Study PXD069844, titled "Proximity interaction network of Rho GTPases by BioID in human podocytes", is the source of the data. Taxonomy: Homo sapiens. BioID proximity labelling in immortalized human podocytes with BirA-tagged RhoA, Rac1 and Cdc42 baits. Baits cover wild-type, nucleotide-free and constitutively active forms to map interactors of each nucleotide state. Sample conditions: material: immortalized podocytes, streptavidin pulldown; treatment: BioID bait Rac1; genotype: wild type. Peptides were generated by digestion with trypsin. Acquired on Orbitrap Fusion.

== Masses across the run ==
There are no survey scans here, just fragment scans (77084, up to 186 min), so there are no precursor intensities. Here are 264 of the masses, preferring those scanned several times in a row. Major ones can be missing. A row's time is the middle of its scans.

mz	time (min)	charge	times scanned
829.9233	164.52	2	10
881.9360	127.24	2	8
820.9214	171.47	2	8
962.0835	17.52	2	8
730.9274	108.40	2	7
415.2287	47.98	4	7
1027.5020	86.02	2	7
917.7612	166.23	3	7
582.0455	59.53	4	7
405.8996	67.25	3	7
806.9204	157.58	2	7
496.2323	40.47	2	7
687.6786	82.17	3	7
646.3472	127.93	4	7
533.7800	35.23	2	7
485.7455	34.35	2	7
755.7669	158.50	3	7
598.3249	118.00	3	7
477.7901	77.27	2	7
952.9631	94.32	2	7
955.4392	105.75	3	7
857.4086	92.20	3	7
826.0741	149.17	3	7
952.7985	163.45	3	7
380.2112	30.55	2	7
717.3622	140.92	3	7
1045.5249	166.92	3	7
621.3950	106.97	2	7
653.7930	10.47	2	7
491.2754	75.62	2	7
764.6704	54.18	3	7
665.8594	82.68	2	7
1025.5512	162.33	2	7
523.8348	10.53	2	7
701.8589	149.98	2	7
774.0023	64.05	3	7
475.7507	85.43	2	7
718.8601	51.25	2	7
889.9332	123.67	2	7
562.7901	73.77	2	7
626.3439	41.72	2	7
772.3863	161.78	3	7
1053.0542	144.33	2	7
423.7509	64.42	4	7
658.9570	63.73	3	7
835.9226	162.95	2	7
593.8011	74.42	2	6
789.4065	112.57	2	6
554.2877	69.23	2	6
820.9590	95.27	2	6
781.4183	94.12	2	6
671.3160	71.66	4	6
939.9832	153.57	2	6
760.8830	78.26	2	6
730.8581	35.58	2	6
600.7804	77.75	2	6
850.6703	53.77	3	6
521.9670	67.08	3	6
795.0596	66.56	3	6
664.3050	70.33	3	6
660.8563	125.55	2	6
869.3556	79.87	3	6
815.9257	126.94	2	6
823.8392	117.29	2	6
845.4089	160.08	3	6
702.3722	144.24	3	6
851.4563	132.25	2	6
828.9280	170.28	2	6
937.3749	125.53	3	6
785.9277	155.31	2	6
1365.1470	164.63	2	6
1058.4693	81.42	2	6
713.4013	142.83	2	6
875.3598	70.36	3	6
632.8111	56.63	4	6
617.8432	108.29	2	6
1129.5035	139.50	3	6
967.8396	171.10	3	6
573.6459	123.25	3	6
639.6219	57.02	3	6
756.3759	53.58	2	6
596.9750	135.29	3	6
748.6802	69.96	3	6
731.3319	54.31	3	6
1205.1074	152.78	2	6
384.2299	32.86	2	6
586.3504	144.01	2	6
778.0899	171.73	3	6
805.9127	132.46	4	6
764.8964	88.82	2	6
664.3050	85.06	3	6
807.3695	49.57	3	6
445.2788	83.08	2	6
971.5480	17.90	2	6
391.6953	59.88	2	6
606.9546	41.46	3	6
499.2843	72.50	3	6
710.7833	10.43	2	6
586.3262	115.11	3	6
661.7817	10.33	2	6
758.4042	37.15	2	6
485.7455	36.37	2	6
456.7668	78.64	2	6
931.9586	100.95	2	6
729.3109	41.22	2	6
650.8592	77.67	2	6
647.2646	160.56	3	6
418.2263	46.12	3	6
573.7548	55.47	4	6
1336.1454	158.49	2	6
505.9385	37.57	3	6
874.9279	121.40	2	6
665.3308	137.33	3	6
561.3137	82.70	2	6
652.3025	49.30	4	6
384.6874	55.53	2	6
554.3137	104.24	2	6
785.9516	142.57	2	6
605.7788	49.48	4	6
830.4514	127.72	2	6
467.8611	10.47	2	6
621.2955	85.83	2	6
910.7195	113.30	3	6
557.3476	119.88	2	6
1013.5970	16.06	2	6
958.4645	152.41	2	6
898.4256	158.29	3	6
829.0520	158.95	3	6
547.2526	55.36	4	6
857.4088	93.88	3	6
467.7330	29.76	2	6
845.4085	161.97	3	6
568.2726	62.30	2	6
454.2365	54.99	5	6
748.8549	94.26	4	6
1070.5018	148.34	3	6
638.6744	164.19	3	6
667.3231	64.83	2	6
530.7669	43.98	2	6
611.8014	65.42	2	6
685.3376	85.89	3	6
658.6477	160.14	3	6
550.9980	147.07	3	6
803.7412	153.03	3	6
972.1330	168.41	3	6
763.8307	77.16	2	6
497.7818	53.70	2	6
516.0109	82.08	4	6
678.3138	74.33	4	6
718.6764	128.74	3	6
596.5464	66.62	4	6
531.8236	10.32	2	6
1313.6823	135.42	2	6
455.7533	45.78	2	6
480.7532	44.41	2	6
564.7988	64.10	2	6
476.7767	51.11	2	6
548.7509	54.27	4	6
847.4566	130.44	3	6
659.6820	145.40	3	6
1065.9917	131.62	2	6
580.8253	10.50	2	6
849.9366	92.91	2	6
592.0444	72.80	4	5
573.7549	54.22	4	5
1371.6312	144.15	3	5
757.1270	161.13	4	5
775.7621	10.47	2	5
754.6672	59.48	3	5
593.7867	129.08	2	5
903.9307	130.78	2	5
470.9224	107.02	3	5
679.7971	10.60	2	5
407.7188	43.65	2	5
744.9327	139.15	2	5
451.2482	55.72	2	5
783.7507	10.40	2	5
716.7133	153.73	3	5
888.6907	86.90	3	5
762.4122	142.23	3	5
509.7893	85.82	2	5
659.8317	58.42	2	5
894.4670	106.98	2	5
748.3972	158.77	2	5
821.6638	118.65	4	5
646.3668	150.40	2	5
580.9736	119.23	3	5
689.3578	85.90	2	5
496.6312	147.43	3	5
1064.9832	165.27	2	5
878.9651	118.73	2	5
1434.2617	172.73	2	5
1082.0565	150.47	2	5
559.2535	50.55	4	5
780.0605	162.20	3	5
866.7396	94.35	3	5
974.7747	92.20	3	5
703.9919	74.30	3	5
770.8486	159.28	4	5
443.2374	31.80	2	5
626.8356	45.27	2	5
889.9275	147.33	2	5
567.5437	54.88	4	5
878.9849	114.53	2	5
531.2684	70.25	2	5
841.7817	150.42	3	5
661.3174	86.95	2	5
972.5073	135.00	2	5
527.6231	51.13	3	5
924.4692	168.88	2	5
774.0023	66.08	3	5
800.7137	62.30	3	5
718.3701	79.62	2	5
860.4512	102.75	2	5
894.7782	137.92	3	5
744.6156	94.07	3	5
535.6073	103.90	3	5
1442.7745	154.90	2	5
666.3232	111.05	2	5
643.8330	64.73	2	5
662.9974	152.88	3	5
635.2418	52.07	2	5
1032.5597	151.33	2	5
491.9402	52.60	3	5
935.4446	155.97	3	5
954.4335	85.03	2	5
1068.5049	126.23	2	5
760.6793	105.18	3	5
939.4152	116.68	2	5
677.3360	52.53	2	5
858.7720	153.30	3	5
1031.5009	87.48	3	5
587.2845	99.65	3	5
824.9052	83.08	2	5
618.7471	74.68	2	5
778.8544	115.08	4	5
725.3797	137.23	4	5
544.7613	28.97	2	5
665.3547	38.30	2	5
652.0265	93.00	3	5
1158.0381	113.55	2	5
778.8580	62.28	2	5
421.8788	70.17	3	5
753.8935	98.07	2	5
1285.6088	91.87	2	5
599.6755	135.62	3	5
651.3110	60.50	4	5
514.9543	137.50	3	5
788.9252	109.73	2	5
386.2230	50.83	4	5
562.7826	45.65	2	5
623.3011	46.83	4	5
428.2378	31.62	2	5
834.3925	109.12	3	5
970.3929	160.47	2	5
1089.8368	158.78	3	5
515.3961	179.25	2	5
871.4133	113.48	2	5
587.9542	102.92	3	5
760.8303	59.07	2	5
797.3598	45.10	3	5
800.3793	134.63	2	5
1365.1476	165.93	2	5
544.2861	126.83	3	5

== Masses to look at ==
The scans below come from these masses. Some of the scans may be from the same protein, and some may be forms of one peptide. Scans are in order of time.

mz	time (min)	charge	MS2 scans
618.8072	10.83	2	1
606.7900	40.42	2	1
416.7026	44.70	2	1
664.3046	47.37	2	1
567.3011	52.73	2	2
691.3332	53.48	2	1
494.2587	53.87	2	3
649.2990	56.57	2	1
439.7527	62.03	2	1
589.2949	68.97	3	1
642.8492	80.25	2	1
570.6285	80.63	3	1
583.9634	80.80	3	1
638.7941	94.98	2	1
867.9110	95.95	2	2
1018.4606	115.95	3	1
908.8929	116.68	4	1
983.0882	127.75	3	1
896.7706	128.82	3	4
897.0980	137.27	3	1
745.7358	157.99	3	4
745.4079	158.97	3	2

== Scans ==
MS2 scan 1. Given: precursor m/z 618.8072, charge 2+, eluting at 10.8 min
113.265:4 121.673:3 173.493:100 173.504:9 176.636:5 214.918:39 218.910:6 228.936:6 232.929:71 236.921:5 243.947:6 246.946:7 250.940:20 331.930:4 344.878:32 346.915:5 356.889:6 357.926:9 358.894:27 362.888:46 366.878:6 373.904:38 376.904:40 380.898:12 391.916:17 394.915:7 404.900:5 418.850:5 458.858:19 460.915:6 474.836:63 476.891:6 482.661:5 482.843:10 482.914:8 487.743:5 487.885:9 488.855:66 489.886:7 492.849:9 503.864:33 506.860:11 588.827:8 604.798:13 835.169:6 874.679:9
Top candidate: none found

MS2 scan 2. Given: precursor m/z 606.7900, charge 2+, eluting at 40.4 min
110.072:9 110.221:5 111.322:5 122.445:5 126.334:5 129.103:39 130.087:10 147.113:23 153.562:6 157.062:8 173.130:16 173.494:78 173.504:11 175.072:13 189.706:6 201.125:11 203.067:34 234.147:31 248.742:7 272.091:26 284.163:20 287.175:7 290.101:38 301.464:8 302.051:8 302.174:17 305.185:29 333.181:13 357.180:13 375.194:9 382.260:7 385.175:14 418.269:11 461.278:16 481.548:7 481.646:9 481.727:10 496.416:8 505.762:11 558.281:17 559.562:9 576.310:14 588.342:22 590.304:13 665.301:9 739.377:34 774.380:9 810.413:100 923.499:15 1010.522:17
Top candidate: SDSIAYDKGEK (very strong, 99%)
Labelled peaks: 147.113 is y1, 333.181 is y3, 461.278 is y4, 576.310 is y5, 739.377 is y6, 810.413 is y7, 923.499 is y8, 1010.522 is y9, 505.762 is y9++, 203.067 is b2, 290.101 is b3, 129.103 is y1-H2O, 130.087 is y1-NH3, 558.281 is y5-H2O, 272.091 is b3-H2O, 385.175 is b4-H2O, 175.072 is a2, 173.130 is int. SI-CO, 201.125 is int. SI

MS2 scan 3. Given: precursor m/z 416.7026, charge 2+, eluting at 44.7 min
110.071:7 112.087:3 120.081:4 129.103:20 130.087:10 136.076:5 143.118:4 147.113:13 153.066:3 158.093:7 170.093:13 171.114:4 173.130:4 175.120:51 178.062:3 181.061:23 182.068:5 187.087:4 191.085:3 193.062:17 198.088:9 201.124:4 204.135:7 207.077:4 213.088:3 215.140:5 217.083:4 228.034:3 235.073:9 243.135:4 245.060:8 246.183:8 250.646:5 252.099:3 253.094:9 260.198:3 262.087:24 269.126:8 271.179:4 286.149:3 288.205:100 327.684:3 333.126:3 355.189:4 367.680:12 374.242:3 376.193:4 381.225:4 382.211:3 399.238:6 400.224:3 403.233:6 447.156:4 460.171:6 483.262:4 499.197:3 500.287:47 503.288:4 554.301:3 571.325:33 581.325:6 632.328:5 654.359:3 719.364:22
Top candidate: NM(ox)APDLR (very strong, 99%)
Labelled peaks: 175.120 is y1, 288.205 is y2, 403.233 is y3, 500.287 is y4, 250.646 is y4++, 571.325 is y5, 262.087 is b2, 333.126 is b3, 158.093 is y1-NH3, 271.179 is y2-NH3, 483.262 is y4-NH3, 554.301 is y5-NH3, 654.359 is y6-CH4SO, 198.088 is b2-CH4SO, 245.060 is b2-NH3, 269.126 is b3-CH4SO, 213.088 is int. PD, 112.087 is immonium R-NH3

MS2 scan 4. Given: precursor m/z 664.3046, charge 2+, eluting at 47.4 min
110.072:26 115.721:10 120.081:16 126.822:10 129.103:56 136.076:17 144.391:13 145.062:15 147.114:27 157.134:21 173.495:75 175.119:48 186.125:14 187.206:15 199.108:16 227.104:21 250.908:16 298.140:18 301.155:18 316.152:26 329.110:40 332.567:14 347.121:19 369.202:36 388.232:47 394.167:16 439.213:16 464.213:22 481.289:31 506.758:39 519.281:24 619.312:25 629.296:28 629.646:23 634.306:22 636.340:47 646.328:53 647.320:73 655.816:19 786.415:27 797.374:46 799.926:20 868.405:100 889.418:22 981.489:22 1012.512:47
Top candidate: GSDSIAYDK(cm)GEK (moderate, 70%)
Labelled peaks: 147.114 is y1, 519.281 is y4, 634.306 is y5, 797.374 is y6, 868.405 is y7, 981.489 is y8, 145.062 is b2, 347.121 is b4, 129.103 is y1-H2O, 316.152 is y3-NH3, 329.110 is b4-H2O, 136.076 is immonium Y

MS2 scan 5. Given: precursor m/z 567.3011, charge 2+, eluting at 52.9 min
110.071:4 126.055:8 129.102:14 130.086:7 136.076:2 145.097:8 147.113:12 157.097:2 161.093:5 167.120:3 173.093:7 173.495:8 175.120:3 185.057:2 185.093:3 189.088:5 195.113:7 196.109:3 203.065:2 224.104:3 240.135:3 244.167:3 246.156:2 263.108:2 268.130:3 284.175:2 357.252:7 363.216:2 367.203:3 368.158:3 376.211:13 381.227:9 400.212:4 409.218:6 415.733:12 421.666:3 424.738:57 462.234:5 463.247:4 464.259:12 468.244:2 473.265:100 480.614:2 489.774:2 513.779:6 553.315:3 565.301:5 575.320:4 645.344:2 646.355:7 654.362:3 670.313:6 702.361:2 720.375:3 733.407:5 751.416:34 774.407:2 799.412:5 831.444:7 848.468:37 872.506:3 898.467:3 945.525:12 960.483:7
Top candidate: TSPPPTTAPHK (very strong, 99%)
Labelled peaks: 147.113 is y1, 284.175 is y2, 381.227 is y3, 553.315 is y5, 654.362 is y6, 751.416 is y7, 376.211 is y7++, 848.468 is y8, 424.738 is y8++, 945.525 is y9, 473.265 is y9++, 189.088 is b2, 129.102 is y1-H2O, 130.086 is y1-NH3, 363.216 is y3-H2O, 733.407 is y7-H2O, 367.203 is y7-H2O++, 831.444 is y8-NH3, 415.733 is y8-H2O++, 464.259 is y9-H2O++, 268.130 is b3-H2O, 462.234 is b5-H2O, 161.093 is a2, 145.097 is int. TA-CO, 157.097 is int. SP-CO, 167.120 is int. PP-CO, 173.093 is int. TA, 185.093 is int. SP, 195.113 is int. PP, 565.301 is int. PPPTTA, 110.071 is immonium H

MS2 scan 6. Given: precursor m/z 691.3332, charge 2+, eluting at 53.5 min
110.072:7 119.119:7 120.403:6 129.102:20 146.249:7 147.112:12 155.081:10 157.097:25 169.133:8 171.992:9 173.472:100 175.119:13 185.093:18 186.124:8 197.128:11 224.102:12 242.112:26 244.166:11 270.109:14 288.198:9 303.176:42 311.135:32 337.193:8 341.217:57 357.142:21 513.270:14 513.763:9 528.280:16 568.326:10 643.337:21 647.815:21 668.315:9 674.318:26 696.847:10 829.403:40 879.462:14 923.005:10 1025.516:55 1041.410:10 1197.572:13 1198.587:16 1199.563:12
Top candidate: SPGS(fo)PVGEGTGSPPK (strong, 90%)
Labelled peaks: 147.112 is y1, 244.166 is y2, 341.217 is y3, 643.337 is y7, 829.403 is y9, 1025.516 is y11, 513.270 is y11++, 1197.572 is y13, 647.815 is y14++, 185.093 is b2, 242.112 is b3, 357.142 is b4, 129.102 is y1-H2O, 224.102 is b3-H2O, 157.097 is a2, 155.081 is int. PG, 169.133 is int. PV-CO, 197.128 is int. PV, 270.109 is int. PGS(fo)

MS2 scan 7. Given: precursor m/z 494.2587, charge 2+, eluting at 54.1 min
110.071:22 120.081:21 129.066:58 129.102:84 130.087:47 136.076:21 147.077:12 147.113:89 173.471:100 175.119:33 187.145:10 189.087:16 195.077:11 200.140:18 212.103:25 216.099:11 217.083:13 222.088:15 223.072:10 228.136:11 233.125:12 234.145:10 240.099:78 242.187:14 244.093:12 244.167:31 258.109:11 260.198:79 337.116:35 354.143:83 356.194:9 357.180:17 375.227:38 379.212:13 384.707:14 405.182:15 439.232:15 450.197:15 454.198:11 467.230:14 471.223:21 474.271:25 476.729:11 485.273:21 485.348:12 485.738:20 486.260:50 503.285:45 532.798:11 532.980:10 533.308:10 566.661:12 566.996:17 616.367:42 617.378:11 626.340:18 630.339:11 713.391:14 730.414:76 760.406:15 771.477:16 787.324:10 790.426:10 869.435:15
Top candidate: EQNLQDIK (very strong, 99%)
Labelled peaks: 147.113 is y1, 260.198 is y2, 375.227 is y3, 503.285 is y4, 616.367 is y5, 730.414 is y6, 258.109 is b2, 129.102 is y1-H2O, 130.087 is y1-NH3, 242.187 is y2-H2O, 485.273 is y4-H2O, 486.260 is y4-NH3, 713.391 is y6-NH3, 240.099 is b2-H2O, 354.143 is b3-H2O, 467.230 is b4-H2O, 200.140 is int. NL-CO, 216.099 is int. QD-CO, 228.136 is int. NL, 244.093 is int. QD, 356.194 is int. QNL, 357.180 is int. LQD, 471.223 is int. NLQD

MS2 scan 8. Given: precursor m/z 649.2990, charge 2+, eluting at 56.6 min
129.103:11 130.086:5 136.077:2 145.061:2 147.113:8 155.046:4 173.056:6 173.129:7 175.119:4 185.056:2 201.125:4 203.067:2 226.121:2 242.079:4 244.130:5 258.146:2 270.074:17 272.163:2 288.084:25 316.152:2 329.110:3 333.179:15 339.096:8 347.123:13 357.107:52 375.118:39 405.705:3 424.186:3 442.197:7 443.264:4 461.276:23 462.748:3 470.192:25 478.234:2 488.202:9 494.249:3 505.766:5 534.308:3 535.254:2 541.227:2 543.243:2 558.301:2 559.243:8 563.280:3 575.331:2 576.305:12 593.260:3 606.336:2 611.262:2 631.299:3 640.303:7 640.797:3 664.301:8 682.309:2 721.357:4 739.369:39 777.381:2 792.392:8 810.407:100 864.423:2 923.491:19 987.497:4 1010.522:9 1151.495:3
Against scan 2, the neutral mass is about 85.02 Da heavier. Recurring here: scan 2's y3, y4, y5, y6, y7, y8, y9 and y9++. Moved by the same mass: scan 2's b2 to 288.084 (b3 here), b3 to 375.118 (b4 here).
Top candidate: (fo)-GSDSIAYDKGEK (strong, 90%)
Labelled peaks: 147.113 is y1, 333.179 is y3, 461.276 is y4, 576.305 is y5, 739.369 is y6, 810.407 is y7, 405.705 is y7++, 923.491 is y8, 1010.522 is y9, 505.766 is y9++, 563.280 is y10++, 173.056 is b2, 288.084 is b3, 375.118 is b4, 488.202 is b5, 559.243 is b6, 1151.495 is b11, 129.103 is y1-H2O, 130.086 is y1-NH3, 258.146 is y2-H2O, 316.152 is y3-NH3, 443.264 is y4-H2O, 721.357 is y6-H2O, 792.392 is y7-H2O, 155.046 is b2-H2O, 270.074 is b3-H2O, 357.107 is b4-H2O, 470.192 is b5-H2O, 541.227 is b6-H2O, 145.061 is a2, 347.123 is a4, 640.303 is prec-H2O++, 640.797 is prec-NH3++, 173.129 is int. SI-CO, 185.056 is int. SD-H2O, 201.125 is int. SI, 203.067 is int. SD, 244.130 is int. DK, 272.163 is int. SIA, 478.234 is int. AYDK, 136.077 is immonium Y

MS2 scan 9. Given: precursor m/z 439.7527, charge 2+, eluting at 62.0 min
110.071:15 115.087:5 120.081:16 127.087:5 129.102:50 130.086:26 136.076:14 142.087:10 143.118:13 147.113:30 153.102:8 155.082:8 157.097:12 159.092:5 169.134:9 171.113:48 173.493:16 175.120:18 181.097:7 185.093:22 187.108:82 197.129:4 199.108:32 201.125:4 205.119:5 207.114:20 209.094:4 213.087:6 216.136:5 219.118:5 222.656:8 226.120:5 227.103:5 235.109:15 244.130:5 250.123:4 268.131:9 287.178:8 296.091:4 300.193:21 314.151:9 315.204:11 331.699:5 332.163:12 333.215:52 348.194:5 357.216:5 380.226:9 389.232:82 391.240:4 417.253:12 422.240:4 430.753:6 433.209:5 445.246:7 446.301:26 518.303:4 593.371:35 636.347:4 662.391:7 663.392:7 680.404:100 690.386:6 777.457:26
Top candidate: TPSFLK(cm)K (moderate, 75%)
Labelled peaks: 147.113 is y1, 333.215 is y2, 446.301 is y3, 593.371 is y4, 680.404 is y5, 777.457 is y6, 389.232 is y6++, 199.108 is b2, 433.209 is b4, 129.102 is y1-H2O, 130.086 is y1-NH3, 315.204 is y2-H2O, 662.391 is y5-H2O, 331.699 is y5-H2O++, 380.226 is y6-H2O++, 181.097 is b2-H2O, 268.131 is b3-H2O, 171.113 is a2, 430.753 is prec-H2O++, 157.097 is int. PS-CO, 185.093 is int. PS, 207.114 is int. SF-CO, 235.109 is int. SF, 300.193 is int. LK(cm), 314.151 is int. PSF-H2O, 332.163 is int. PSF, 348.194 is int. SFL, 445.246 is int. PSFL, 120.081 is immonium F

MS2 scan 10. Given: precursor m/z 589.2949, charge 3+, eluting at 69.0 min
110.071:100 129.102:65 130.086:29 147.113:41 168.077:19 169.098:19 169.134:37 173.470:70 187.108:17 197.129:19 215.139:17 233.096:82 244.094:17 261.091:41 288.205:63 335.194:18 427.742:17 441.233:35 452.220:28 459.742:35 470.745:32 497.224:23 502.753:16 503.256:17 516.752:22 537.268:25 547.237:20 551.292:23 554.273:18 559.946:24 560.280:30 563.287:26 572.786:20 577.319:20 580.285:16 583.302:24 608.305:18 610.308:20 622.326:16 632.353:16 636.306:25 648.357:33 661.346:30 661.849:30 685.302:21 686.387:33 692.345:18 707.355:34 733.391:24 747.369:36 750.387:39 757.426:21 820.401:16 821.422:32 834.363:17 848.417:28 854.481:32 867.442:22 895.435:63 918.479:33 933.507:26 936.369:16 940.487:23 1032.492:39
Top candidate: C(cm)VVHIHTPAGAAVSAM(ox)K (very strong, 99%)
Labelled peaks: 147.113 is y1, 452.220 is y4, 551.292 is y5, 622.326 is y6, 750.387 is y8, 821.422 is y9, 918.479 is y10, 459.742 is y10++, 261.091 is b2, 497.224 is b4, 610.308 is b5, 747.369 is b6, 848.417 is b7, 537.268 is b10++, 572.786 is b11++, 608.305 is b12++, 129.102 is y1-H2O, 130.086 is y1-NH3, 686.387 is y8-CH4SO, 757.426 is y9-CH4SO, 854.481 is y10-CH4SO, 427.742 is y10-CH4SO++, 692.345 is b14-H2O++, 233.096 is a2, 583.302 is prec-H2O+++, 110.071 is immonium H

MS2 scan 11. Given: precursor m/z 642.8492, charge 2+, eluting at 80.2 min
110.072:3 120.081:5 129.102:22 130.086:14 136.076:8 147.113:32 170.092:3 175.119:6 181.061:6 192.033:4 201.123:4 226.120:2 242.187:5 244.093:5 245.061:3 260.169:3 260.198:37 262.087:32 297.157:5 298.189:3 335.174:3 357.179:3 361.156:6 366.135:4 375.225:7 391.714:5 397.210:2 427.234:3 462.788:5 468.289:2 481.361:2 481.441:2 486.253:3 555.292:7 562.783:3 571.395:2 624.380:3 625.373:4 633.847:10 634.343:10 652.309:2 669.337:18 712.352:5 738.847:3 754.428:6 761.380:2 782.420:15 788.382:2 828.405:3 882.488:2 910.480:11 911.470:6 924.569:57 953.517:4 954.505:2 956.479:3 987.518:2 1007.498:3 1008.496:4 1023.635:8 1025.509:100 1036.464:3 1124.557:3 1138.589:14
Against scan 7, the neutral mass is about 297.18 Da heavier. Recurring here: that scan's y1, y2 and y3. Moved by the same mass: that scan's b2 to 555.292 (b4 here).
Top candidate: (fo)-IREQNLQDIK (strong, 85%)
Labelled peaks: 147.113 is y1, 260.198 is y2, 375.225 is y3, 987.518 is y8, 298.189 is b2, 427.234 is b3, 555.292 is b4, 669.337 is b5, 335.174 is b5++, 782.420 is b6, 391.714 is b6++, 910.480 is b7, 1025.509 is b8, 1138.589 is b9, 129.102 is y1-H2O, 130.086 is y1-NH3, 242.187 is y2-H2O, 486.253 is y4-NH3, 652.309 is b5-NH3, 1007.498 is b8-H2O, 754.428 is a6, 882.488 is a7, 633.847 is prec-H2O++, 634.343 is prec-NH3++, 244.093 is int. QD, 357.179 is int. LQD

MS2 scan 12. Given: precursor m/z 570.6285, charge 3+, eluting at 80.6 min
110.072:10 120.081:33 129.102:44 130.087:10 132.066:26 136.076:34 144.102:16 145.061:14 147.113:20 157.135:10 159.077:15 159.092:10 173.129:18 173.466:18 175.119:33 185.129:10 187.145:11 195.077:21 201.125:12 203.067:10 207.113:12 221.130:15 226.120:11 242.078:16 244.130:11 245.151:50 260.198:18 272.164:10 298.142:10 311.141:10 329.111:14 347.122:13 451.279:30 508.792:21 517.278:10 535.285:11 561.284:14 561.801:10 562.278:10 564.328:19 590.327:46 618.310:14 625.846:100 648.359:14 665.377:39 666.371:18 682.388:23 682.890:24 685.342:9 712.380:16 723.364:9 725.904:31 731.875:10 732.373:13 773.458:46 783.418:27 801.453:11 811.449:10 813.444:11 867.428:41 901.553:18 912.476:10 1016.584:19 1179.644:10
Top candidate: GSDSIAYDKGEK(cm)LLR (moderate, 70%)
Labelled peaks: 175.119 is y1, 773.458 is y6, 901.553 is y7, 451.279 is y7++, 1016.584 is y8, 508.792 is y8++, 1179.644 is y9, 590.327 is y9++, 625.846 is y10++, 682.388 is y11++, 725.904 is y12++, 783.418 is y13++, 145.061 is b2, 347.122 is b4, 242.078 is b3-H2O, 329.111 is b4-H2O, 272.164 is int. SIA, 136.076 is immonium Y, 682.890 is y11++ isotope

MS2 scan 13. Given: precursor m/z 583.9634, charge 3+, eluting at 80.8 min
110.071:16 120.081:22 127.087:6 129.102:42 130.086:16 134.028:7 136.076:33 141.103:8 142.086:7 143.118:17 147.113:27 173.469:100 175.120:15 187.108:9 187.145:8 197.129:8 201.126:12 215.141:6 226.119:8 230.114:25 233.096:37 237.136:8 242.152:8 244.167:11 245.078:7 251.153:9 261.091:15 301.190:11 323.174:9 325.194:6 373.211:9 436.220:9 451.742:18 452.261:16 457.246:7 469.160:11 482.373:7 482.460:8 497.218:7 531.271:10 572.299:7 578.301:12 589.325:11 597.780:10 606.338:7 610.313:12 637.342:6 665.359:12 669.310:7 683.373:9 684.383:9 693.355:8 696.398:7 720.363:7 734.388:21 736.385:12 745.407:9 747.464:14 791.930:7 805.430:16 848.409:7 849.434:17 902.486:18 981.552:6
Compared with scan 10, this peptide measures about 15.99 Da lighter. The peaks in common include that scan's b2, b4, b5, b7 and y1. Shifted by that mass: scan 10's y4 to 436.220, y6 to 606.338, y8 to 734.388, y9 to 805.430, y10 to 902.486.
Top candidate: C(cm)VVHIHTPAGAAVSAMK (very strong, 99%)
Labelled peaks: 147.113 is y1, 436.220 is y4, 606.338 is y6, 734.388 is y8, 805.430 is y9, 902.486 is y10, 451.742 is y10++, 745.407 is y15++, 261.091 is b2, 497.218 is b4, 610.313 is b5, 848.409 is b7, 129.102 is y1-H2O, 130.086 is y1-NH3, 736.385 is y15-H2O++, 134.028 is a1, 233.096 is a2, 226.119 is int. PAG, 242.152 is int. AAV, 110.071 is immonium H

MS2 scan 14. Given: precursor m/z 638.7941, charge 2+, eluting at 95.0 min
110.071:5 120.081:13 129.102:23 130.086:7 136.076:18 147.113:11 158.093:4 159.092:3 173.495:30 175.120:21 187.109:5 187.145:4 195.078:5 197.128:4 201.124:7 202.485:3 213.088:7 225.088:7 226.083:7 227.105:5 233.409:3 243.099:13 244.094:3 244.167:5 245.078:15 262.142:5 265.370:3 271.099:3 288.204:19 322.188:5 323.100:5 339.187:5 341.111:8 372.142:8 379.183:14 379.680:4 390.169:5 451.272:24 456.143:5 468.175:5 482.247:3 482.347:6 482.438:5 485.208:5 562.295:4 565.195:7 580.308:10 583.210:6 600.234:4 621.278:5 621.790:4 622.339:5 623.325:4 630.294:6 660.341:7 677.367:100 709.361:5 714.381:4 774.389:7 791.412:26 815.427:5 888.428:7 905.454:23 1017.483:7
Top candidate: (fo)-VDENNPEYLR (strong, 85%)
Labelled peaks: 175.120 is y1, 288.204 is y2, 451.272 is y3, 580.308 is y4, 677.367 is y5, 339.187 is y5++, 791.412 is y6, 905.454 is y7, 243.099 is b2, 372.142 is b3, 600.234 is b5, 158.093 is y1-NH3, 562.295 is y4-H2O, 660.341 is y5-NH3, 774.389 is y6-NH3, 888.428 is y7-NH3, 1017.483 is y8-NH3, 225.088 is b2-H2O, 468.175 is b4-H2O, 583.210 is b5-NH3, 630.294 is prec-NH3++, 226.083 is int. EN-H2O, 227.105 is int. PE, 244.094 is int. EN, 245.078 is int. DE, 390.169 is int. PEY, 136.076 is immonium Y

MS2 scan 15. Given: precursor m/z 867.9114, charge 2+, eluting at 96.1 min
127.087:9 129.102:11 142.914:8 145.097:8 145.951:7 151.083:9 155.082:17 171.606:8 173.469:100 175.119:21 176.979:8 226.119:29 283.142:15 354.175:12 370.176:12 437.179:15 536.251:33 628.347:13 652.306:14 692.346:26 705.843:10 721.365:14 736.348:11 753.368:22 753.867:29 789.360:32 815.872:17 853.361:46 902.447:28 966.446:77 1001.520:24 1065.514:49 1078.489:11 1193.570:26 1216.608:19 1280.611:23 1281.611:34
Top candidate: TAGPQSQVLC(cm)GVVM(ox)DR (very strong, 99%)
Labelled peaks: 175.119 is y1, 437.179 is y3, 536.251 is y4, 692.346 is y6, 853.361 is y7, 966.446 is y8, 1065.514 is y9, 1193.570 is y10, 1280.611 is y11, 753.368 is y13++, 628.347 is y6-CH4SO, 789.360 is y7-CH4SO, 902.447 is y8-CH4SO, 1001.520 is y9-CH4SO, 1216.608 is y11-CH4SO, 721.365 is y13-CH4SO++, 155.082 is b2-H2O, 652.306 is b7-H2O, 1281.611 is b13-NH3, 145.097 is a2, 226.119 is int. PQ, 283.142 is int. GPQ, 370.176 is int. GPQS, 753.867 is y13++ isotope

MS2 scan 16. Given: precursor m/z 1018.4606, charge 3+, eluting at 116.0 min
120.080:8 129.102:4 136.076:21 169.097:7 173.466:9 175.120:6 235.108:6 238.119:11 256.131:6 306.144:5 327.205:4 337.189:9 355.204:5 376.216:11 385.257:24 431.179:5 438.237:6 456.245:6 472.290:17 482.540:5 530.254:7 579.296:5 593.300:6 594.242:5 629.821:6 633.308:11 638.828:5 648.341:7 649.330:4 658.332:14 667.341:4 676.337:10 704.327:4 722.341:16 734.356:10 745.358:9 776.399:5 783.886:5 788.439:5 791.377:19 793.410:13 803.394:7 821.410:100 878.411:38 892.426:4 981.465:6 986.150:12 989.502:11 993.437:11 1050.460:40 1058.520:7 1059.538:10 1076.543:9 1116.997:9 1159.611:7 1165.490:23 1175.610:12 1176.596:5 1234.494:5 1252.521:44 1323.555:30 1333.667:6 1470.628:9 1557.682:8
Top candidate: KYSDVEVPASVTGYSFASDGDSGTC(cm)SPLR (very strong, 99%)
Labelled peaks: 175.120 is y1, 385.257 is y3, 472.290 is y4, 633.308 is y5, 734.356 is y6, 791.377 is y7, 878.411 is y8, 993.437 is y9, 1050.460 is y10, 1165.490 is y11, 1252.521 is y12, 1323.555 is y13, 1470.628 is y14, 1116.997 is y22++, 593.300 is b5, 722.341 is b6, 821.410 is b7, 989.502 is b9, 1076.543 is b10, 1175.610 is b11, 638.828 is b12++, 1333.667 is b13, 667.341 is b13++, 704.327 is b6-H2O, 803.394 is b7-H2O, 1058.520 is b10-H2O, 530.254 is b10-NH3++, 579.296 is b11-H2O++, 629.821 is b12-H2O++, 658.332 is b13-H2O++, 793.410 is a7, 169.097 is int. PA, 235.108 is int. SF, 238.119 is int. PAS-H2O, 256.131 is int. PAS, 431.179 is int. SDVE, 456.245 is int. PASVT, 120.080 is immonium F, 136.076 is immonium Y

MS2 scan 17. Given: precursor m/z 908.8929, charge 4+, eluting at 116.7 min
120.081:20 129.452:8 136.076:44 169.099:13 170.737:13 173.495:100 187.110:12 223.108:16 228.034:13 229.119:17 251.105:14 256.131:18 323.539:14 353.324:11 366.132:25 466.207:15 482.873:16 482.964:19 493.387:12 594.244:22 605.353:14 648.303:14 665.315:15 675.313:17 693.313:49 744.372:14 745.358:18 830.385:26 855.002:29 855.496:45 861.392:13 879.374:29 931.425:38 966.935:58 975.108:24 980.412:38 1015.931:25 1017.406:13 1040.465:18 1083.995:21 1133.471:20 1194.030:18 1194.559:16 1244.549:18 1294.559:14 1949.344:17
Top candidate: YSDVEVPASVTGYSFASDGDSGTC(cm)S(ph)PLRHSFQK (weak, 40%); alternatively YSDVEVPASVTGYSFASDGDSGTC(cm)SPLRHS(ph)FQK (very weak, 30%); alternatively YSDVEVPASVTGYSFASDGDS(ph)GTC(cm)SPLRHSFQK (very weak, 10%)
The site of the modification is ambiguous.
Labelled peaks for the leading candidate: 879.374 is y15++, 980.412 is y17++, 1015.931 is y18++, 251.105 is b2, 366.132 is b3, 594.244 is b5, 693.313 is b6, 830.385 is y15-H3PO4++, 931.425 is y17-H3PO4++, 966.935 is y18-H3PO4++, 1040.465 is y19-H3PO4++, 1083.995 is y20-H3PO4++, 1194.030 is y22-H3PO4++, 1244.549 is y23-H3PO4++, 223.108 is a2, 665.315 is a6, 169.099 is int. PA, 187.110 is int. SV, 229.119 is int. VE, 256.131 is int. PAS, 120.081 is immonium F, 136.076 is immonium Y

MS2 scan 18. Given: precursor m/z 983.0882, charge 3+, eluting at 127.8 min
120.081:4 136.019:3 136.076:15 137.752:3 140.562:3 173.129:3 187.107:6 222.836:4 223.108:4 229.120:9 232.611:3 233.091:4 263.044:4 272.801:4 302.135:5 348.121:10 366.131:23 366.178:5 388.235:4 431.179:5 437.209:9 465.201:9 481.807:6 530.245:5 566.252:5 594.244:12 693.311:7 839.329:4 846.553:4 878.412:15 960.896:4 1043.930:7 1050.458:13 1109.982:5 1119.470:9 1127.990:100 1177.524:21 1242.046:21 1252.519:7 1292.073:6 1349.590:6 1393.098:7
Top candidate: YSDVEVPASVTGYSFASDGDSGTC(cm)SPLR plus a sodium ion in place of a proton (+21.982 Da), site not determined (weak, 40%)
Labelled peaks: 878.412 is y8, 1050.458 is y10, 1043.930 is y20++, 1127.990 is y22++, 1177.524 is y23++, 1242.046 is y24++, 366.131 is b3, 465.201 is b4, 594.244 is b5, 693.311 is b6, 1119.470 is y22-NH3++, 233.091 is b2-H2O, 348.121 is b3-H2O, 223.108 is a2, 437.209 is a4, 566.252 is a5, 187.107 is int. SV, 229.120 is int. VE, 302.135 is int. SDV, 431.179 is int. SDVE, 120.081 is immonium F, 136.076 is immonium Y

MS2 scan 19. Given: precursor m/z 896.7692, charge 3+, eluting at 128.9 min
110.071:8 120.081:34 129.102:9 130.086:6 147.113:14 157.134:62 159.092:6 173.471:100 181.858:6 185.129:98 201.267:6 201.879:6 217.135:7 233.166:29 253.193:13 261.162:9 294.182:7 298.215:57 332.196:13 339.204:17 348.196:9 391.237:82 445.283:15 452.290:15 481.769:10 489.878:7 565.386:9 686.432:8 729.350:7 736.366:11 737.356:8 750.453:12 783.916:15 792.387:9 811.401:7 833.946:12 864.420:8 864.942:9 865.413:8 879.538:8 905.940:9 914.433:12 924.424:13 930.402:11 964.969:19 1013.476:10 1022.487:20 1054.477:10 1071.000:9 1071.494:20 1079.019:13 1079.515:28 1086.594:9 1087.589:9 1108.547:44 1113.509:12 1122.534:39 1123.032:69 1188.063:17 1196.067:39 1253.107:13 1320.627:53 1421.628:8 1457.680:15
Top candidate: ALLFSNNTQELHPDPFQTEDPFK (very strong, 99%)
Labelled peaks: 147.113 is y1, 294.182 is y2, 391.237 is y3, 736.366 is y6, 864.420 is y7, 1108.547 is y9, 1320.627 is y11, 1457.680 is y12, 729.350 is y12++, 914.433 is y15++, 964.969 is y16++, 1079.019 is y18++, 1122.534 is y19++, 1196.067 is y20++, 185.129 is b2, 298.215 is b3, 445.283 is b4, 129.102 is y1-H2O, 130.086 is y1-NH3, 905.940 is y15-NH3++, 1013.476 is y17-NH3++, 1113.509 is y19-H2O++, 157.134 is a2, 233.166 is int. LF-CO, 261.162 is int. LF, 348.196 is int. LFS, 110.071 is immonium H, 120.081 is immonium F, 1079.515 is y18++ isotope, 1123.032 is y19++ isotope

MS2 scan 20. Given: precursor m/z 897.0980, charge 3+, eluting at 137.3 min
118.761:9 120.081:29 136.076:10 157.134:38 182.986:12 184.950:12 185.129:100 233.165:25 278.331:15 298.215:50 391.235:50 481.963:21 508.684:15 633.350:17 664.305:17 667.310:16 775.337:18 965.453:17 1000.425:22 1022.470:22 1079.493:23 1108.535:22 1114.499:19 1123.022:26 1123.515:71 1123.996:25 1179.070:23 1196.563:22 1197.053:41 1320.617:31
Top candidate: ALLFSNNTQ(deam)ELHPDPFQTEDPFK (weak, 40%); alternatively ALLFSNN(deam)TQELHPDPFQTEDPFK (weak, 40%); alternatively ALLFSN(deam)NTQELHPDPFQTEDPFK (very weak, 10%)
The site of the modification is ambiguous.
Labelled peaks for the leading candidate: 391.235 is y3, 1108.535 is y9, 1320.617 is y11, 965.453 is y16++, 1022.470 is y17++, 1079.493 is y18++, 1123.022 is y19++, 1196.563 is y20++, 185.129 is b2, 298.215 is b3, 1114.499 is y19-NH3++, 157.134 is a2, 120.081 is immonium F

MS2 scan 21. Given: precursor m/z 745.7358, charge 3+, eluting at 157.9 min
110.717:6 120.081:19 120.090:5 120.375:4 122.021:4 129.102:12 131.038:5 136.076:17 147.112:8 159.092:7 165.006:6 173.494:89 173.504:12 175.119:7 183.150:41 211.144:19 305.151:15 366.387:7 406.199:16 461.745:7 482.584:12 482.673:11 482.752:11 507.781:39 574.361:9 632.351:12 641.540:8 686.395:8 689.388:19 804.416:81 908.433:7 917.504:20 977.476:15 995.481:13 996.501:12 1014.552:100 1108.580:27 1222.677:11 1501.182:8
Top candidate: AKFDGIFESLLPIN(deam)GLLSGDK (strong, 90%)
Labelled peaks: 147.112 is y1, 406.199 is y4, 689.388 is y7, 804.416 is y8, 917.504 is y9, 1014.552 is y10, 507.781 is y10++, 632.351 is b6, 995.481 is b9, 1108.580 is b10, 129.102 is y1-H2O, 977.476 is b9-H2O, 183.150 is int. LP-CO, 211.144 is int. LP, 120.081 is immonium F

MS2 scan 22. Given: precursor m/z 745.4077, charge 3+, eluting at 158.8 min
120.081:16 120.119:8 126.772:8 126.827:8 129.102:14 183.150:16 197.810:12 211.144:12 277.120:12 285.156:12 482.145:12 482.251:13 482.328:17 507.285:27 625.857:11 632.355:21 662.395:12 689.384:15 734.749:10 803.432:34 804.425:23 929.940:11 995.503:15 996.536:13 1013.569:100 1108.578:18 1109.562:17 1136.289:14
Compared with scan 21, the neutral mass is about 0.98 Da lighter. The peaks in common include scan 21's b9, b10 and y7. Shifted by that mass, divided by the ion's charge: scan 21's y8 to 803.432, y10 to 1013.569, y10++ to 507.285.
Top candidate: AKFDGIFESLLPINGLLSGDK (strong, 90%)
Labelled peaks: 632.355 is y6, 689.384 is y7, 803.432 is y8, 1013.569 is y10, 507.285 is y10++, 995.503 is b9, 1108.578 is b10, 129.102 is y1-H2O, 996.536 is y10-NH3, 183.150 is int. LP-CO, 211.144 is int. LP, 277.120 is int. FE, 285.156 is int. ING, 120.081 is immonium F

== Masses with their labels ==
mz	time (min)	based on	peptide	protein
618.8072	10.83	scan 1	unknown	-
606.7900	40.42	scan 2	SDSIAYDKGEK	ADD1
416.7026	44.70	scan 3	NM(ox)APDLR	ADD1
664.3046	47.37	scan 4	GSDSIAYDK(cm)GEK (uncertain)	ADD1, if the peptide is right
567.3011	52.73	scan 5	TSPPPTTAPHK	ADD1
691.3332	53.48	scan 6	SPGS(fo)PVGEGTGSPPK	ADD1
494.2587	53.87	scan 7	EQNLQDIK	ADD1
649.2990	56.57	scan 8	(fo)-GSDSIAYDKGEK	ADD1
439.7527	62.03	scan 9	TPSFLK(cm)K (uncertain)	ADD1 (or a close relative), if the peptide is right
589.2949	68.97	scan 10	C(cm)VVHIHTPAGAAVSAM(ox)K	ADD1
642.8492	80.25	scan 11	(fo)-IREQNLQDIK	ADD1
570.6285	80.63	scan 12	GSDSIAYDKGEK(cm)LLR (uncertain)	ADD1, if the peptide is right
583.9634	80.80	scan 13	C(cm)VVHIHTPAGAAVSAMK	ADD1
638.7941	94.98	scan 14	(fo)-VDENNPEYLR	ADD1
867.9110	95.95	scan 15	TAGPQSQVLC(cm)GVVM(ox)DR	ADD1
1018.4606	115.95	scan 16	KYSDVEVPASVTGYSFASDGDSGTC(cm)SPLR	ADD1
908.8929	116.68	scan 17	YSDVEVPASVTGYSFASDGDSGTC(cm)S(ph)PLRHSFQK (only a guess)	ADD1, if the peptide is right
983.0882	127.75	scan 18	YSDVEVPASVTGYSFASDGDSGTC(cm)SPLR with a sodium ion in place of a proton (+21.982 Da); the site is not settled (only a guess)	ADD1, if the peptide is right
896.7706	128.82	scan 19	ALLFSNNTQELHPDPFQTEDPFK	EPS15L1
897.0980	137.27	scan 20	ALLFSNNTQ(deam)ELHPDPFQTEDPFK (site uncertain)	EPS15L1
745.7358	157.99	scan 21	AKFDGIFESLLPIN(deam)GLLSGDK	EPS15L1
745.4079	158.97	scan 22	AKFDGIFESLLPINGLLSGDK	EPS15L1

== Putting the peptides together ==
- Scans 2, 3, 5, 6, 7, 8, 10, 11, 13, 14, 15 and 16: 11 peptides of Alpha-adducin (ADD1, P35611). These scans cover residues 11-21, 28-37, 40-46, 132-143, 236-252, 355-369, 406-434 and 506-531 of its 737 residues. Scans 4, 9, 12, 17 and 18 may belong here too.
- Scans 19, 20, 21 and 22: 2 peptides of Epidermal growth factor receptor substrate 15-like 1 (EPS15L1, Q9UBC2). These scans cover residues 129-149 and 605-627 of its 864 residues.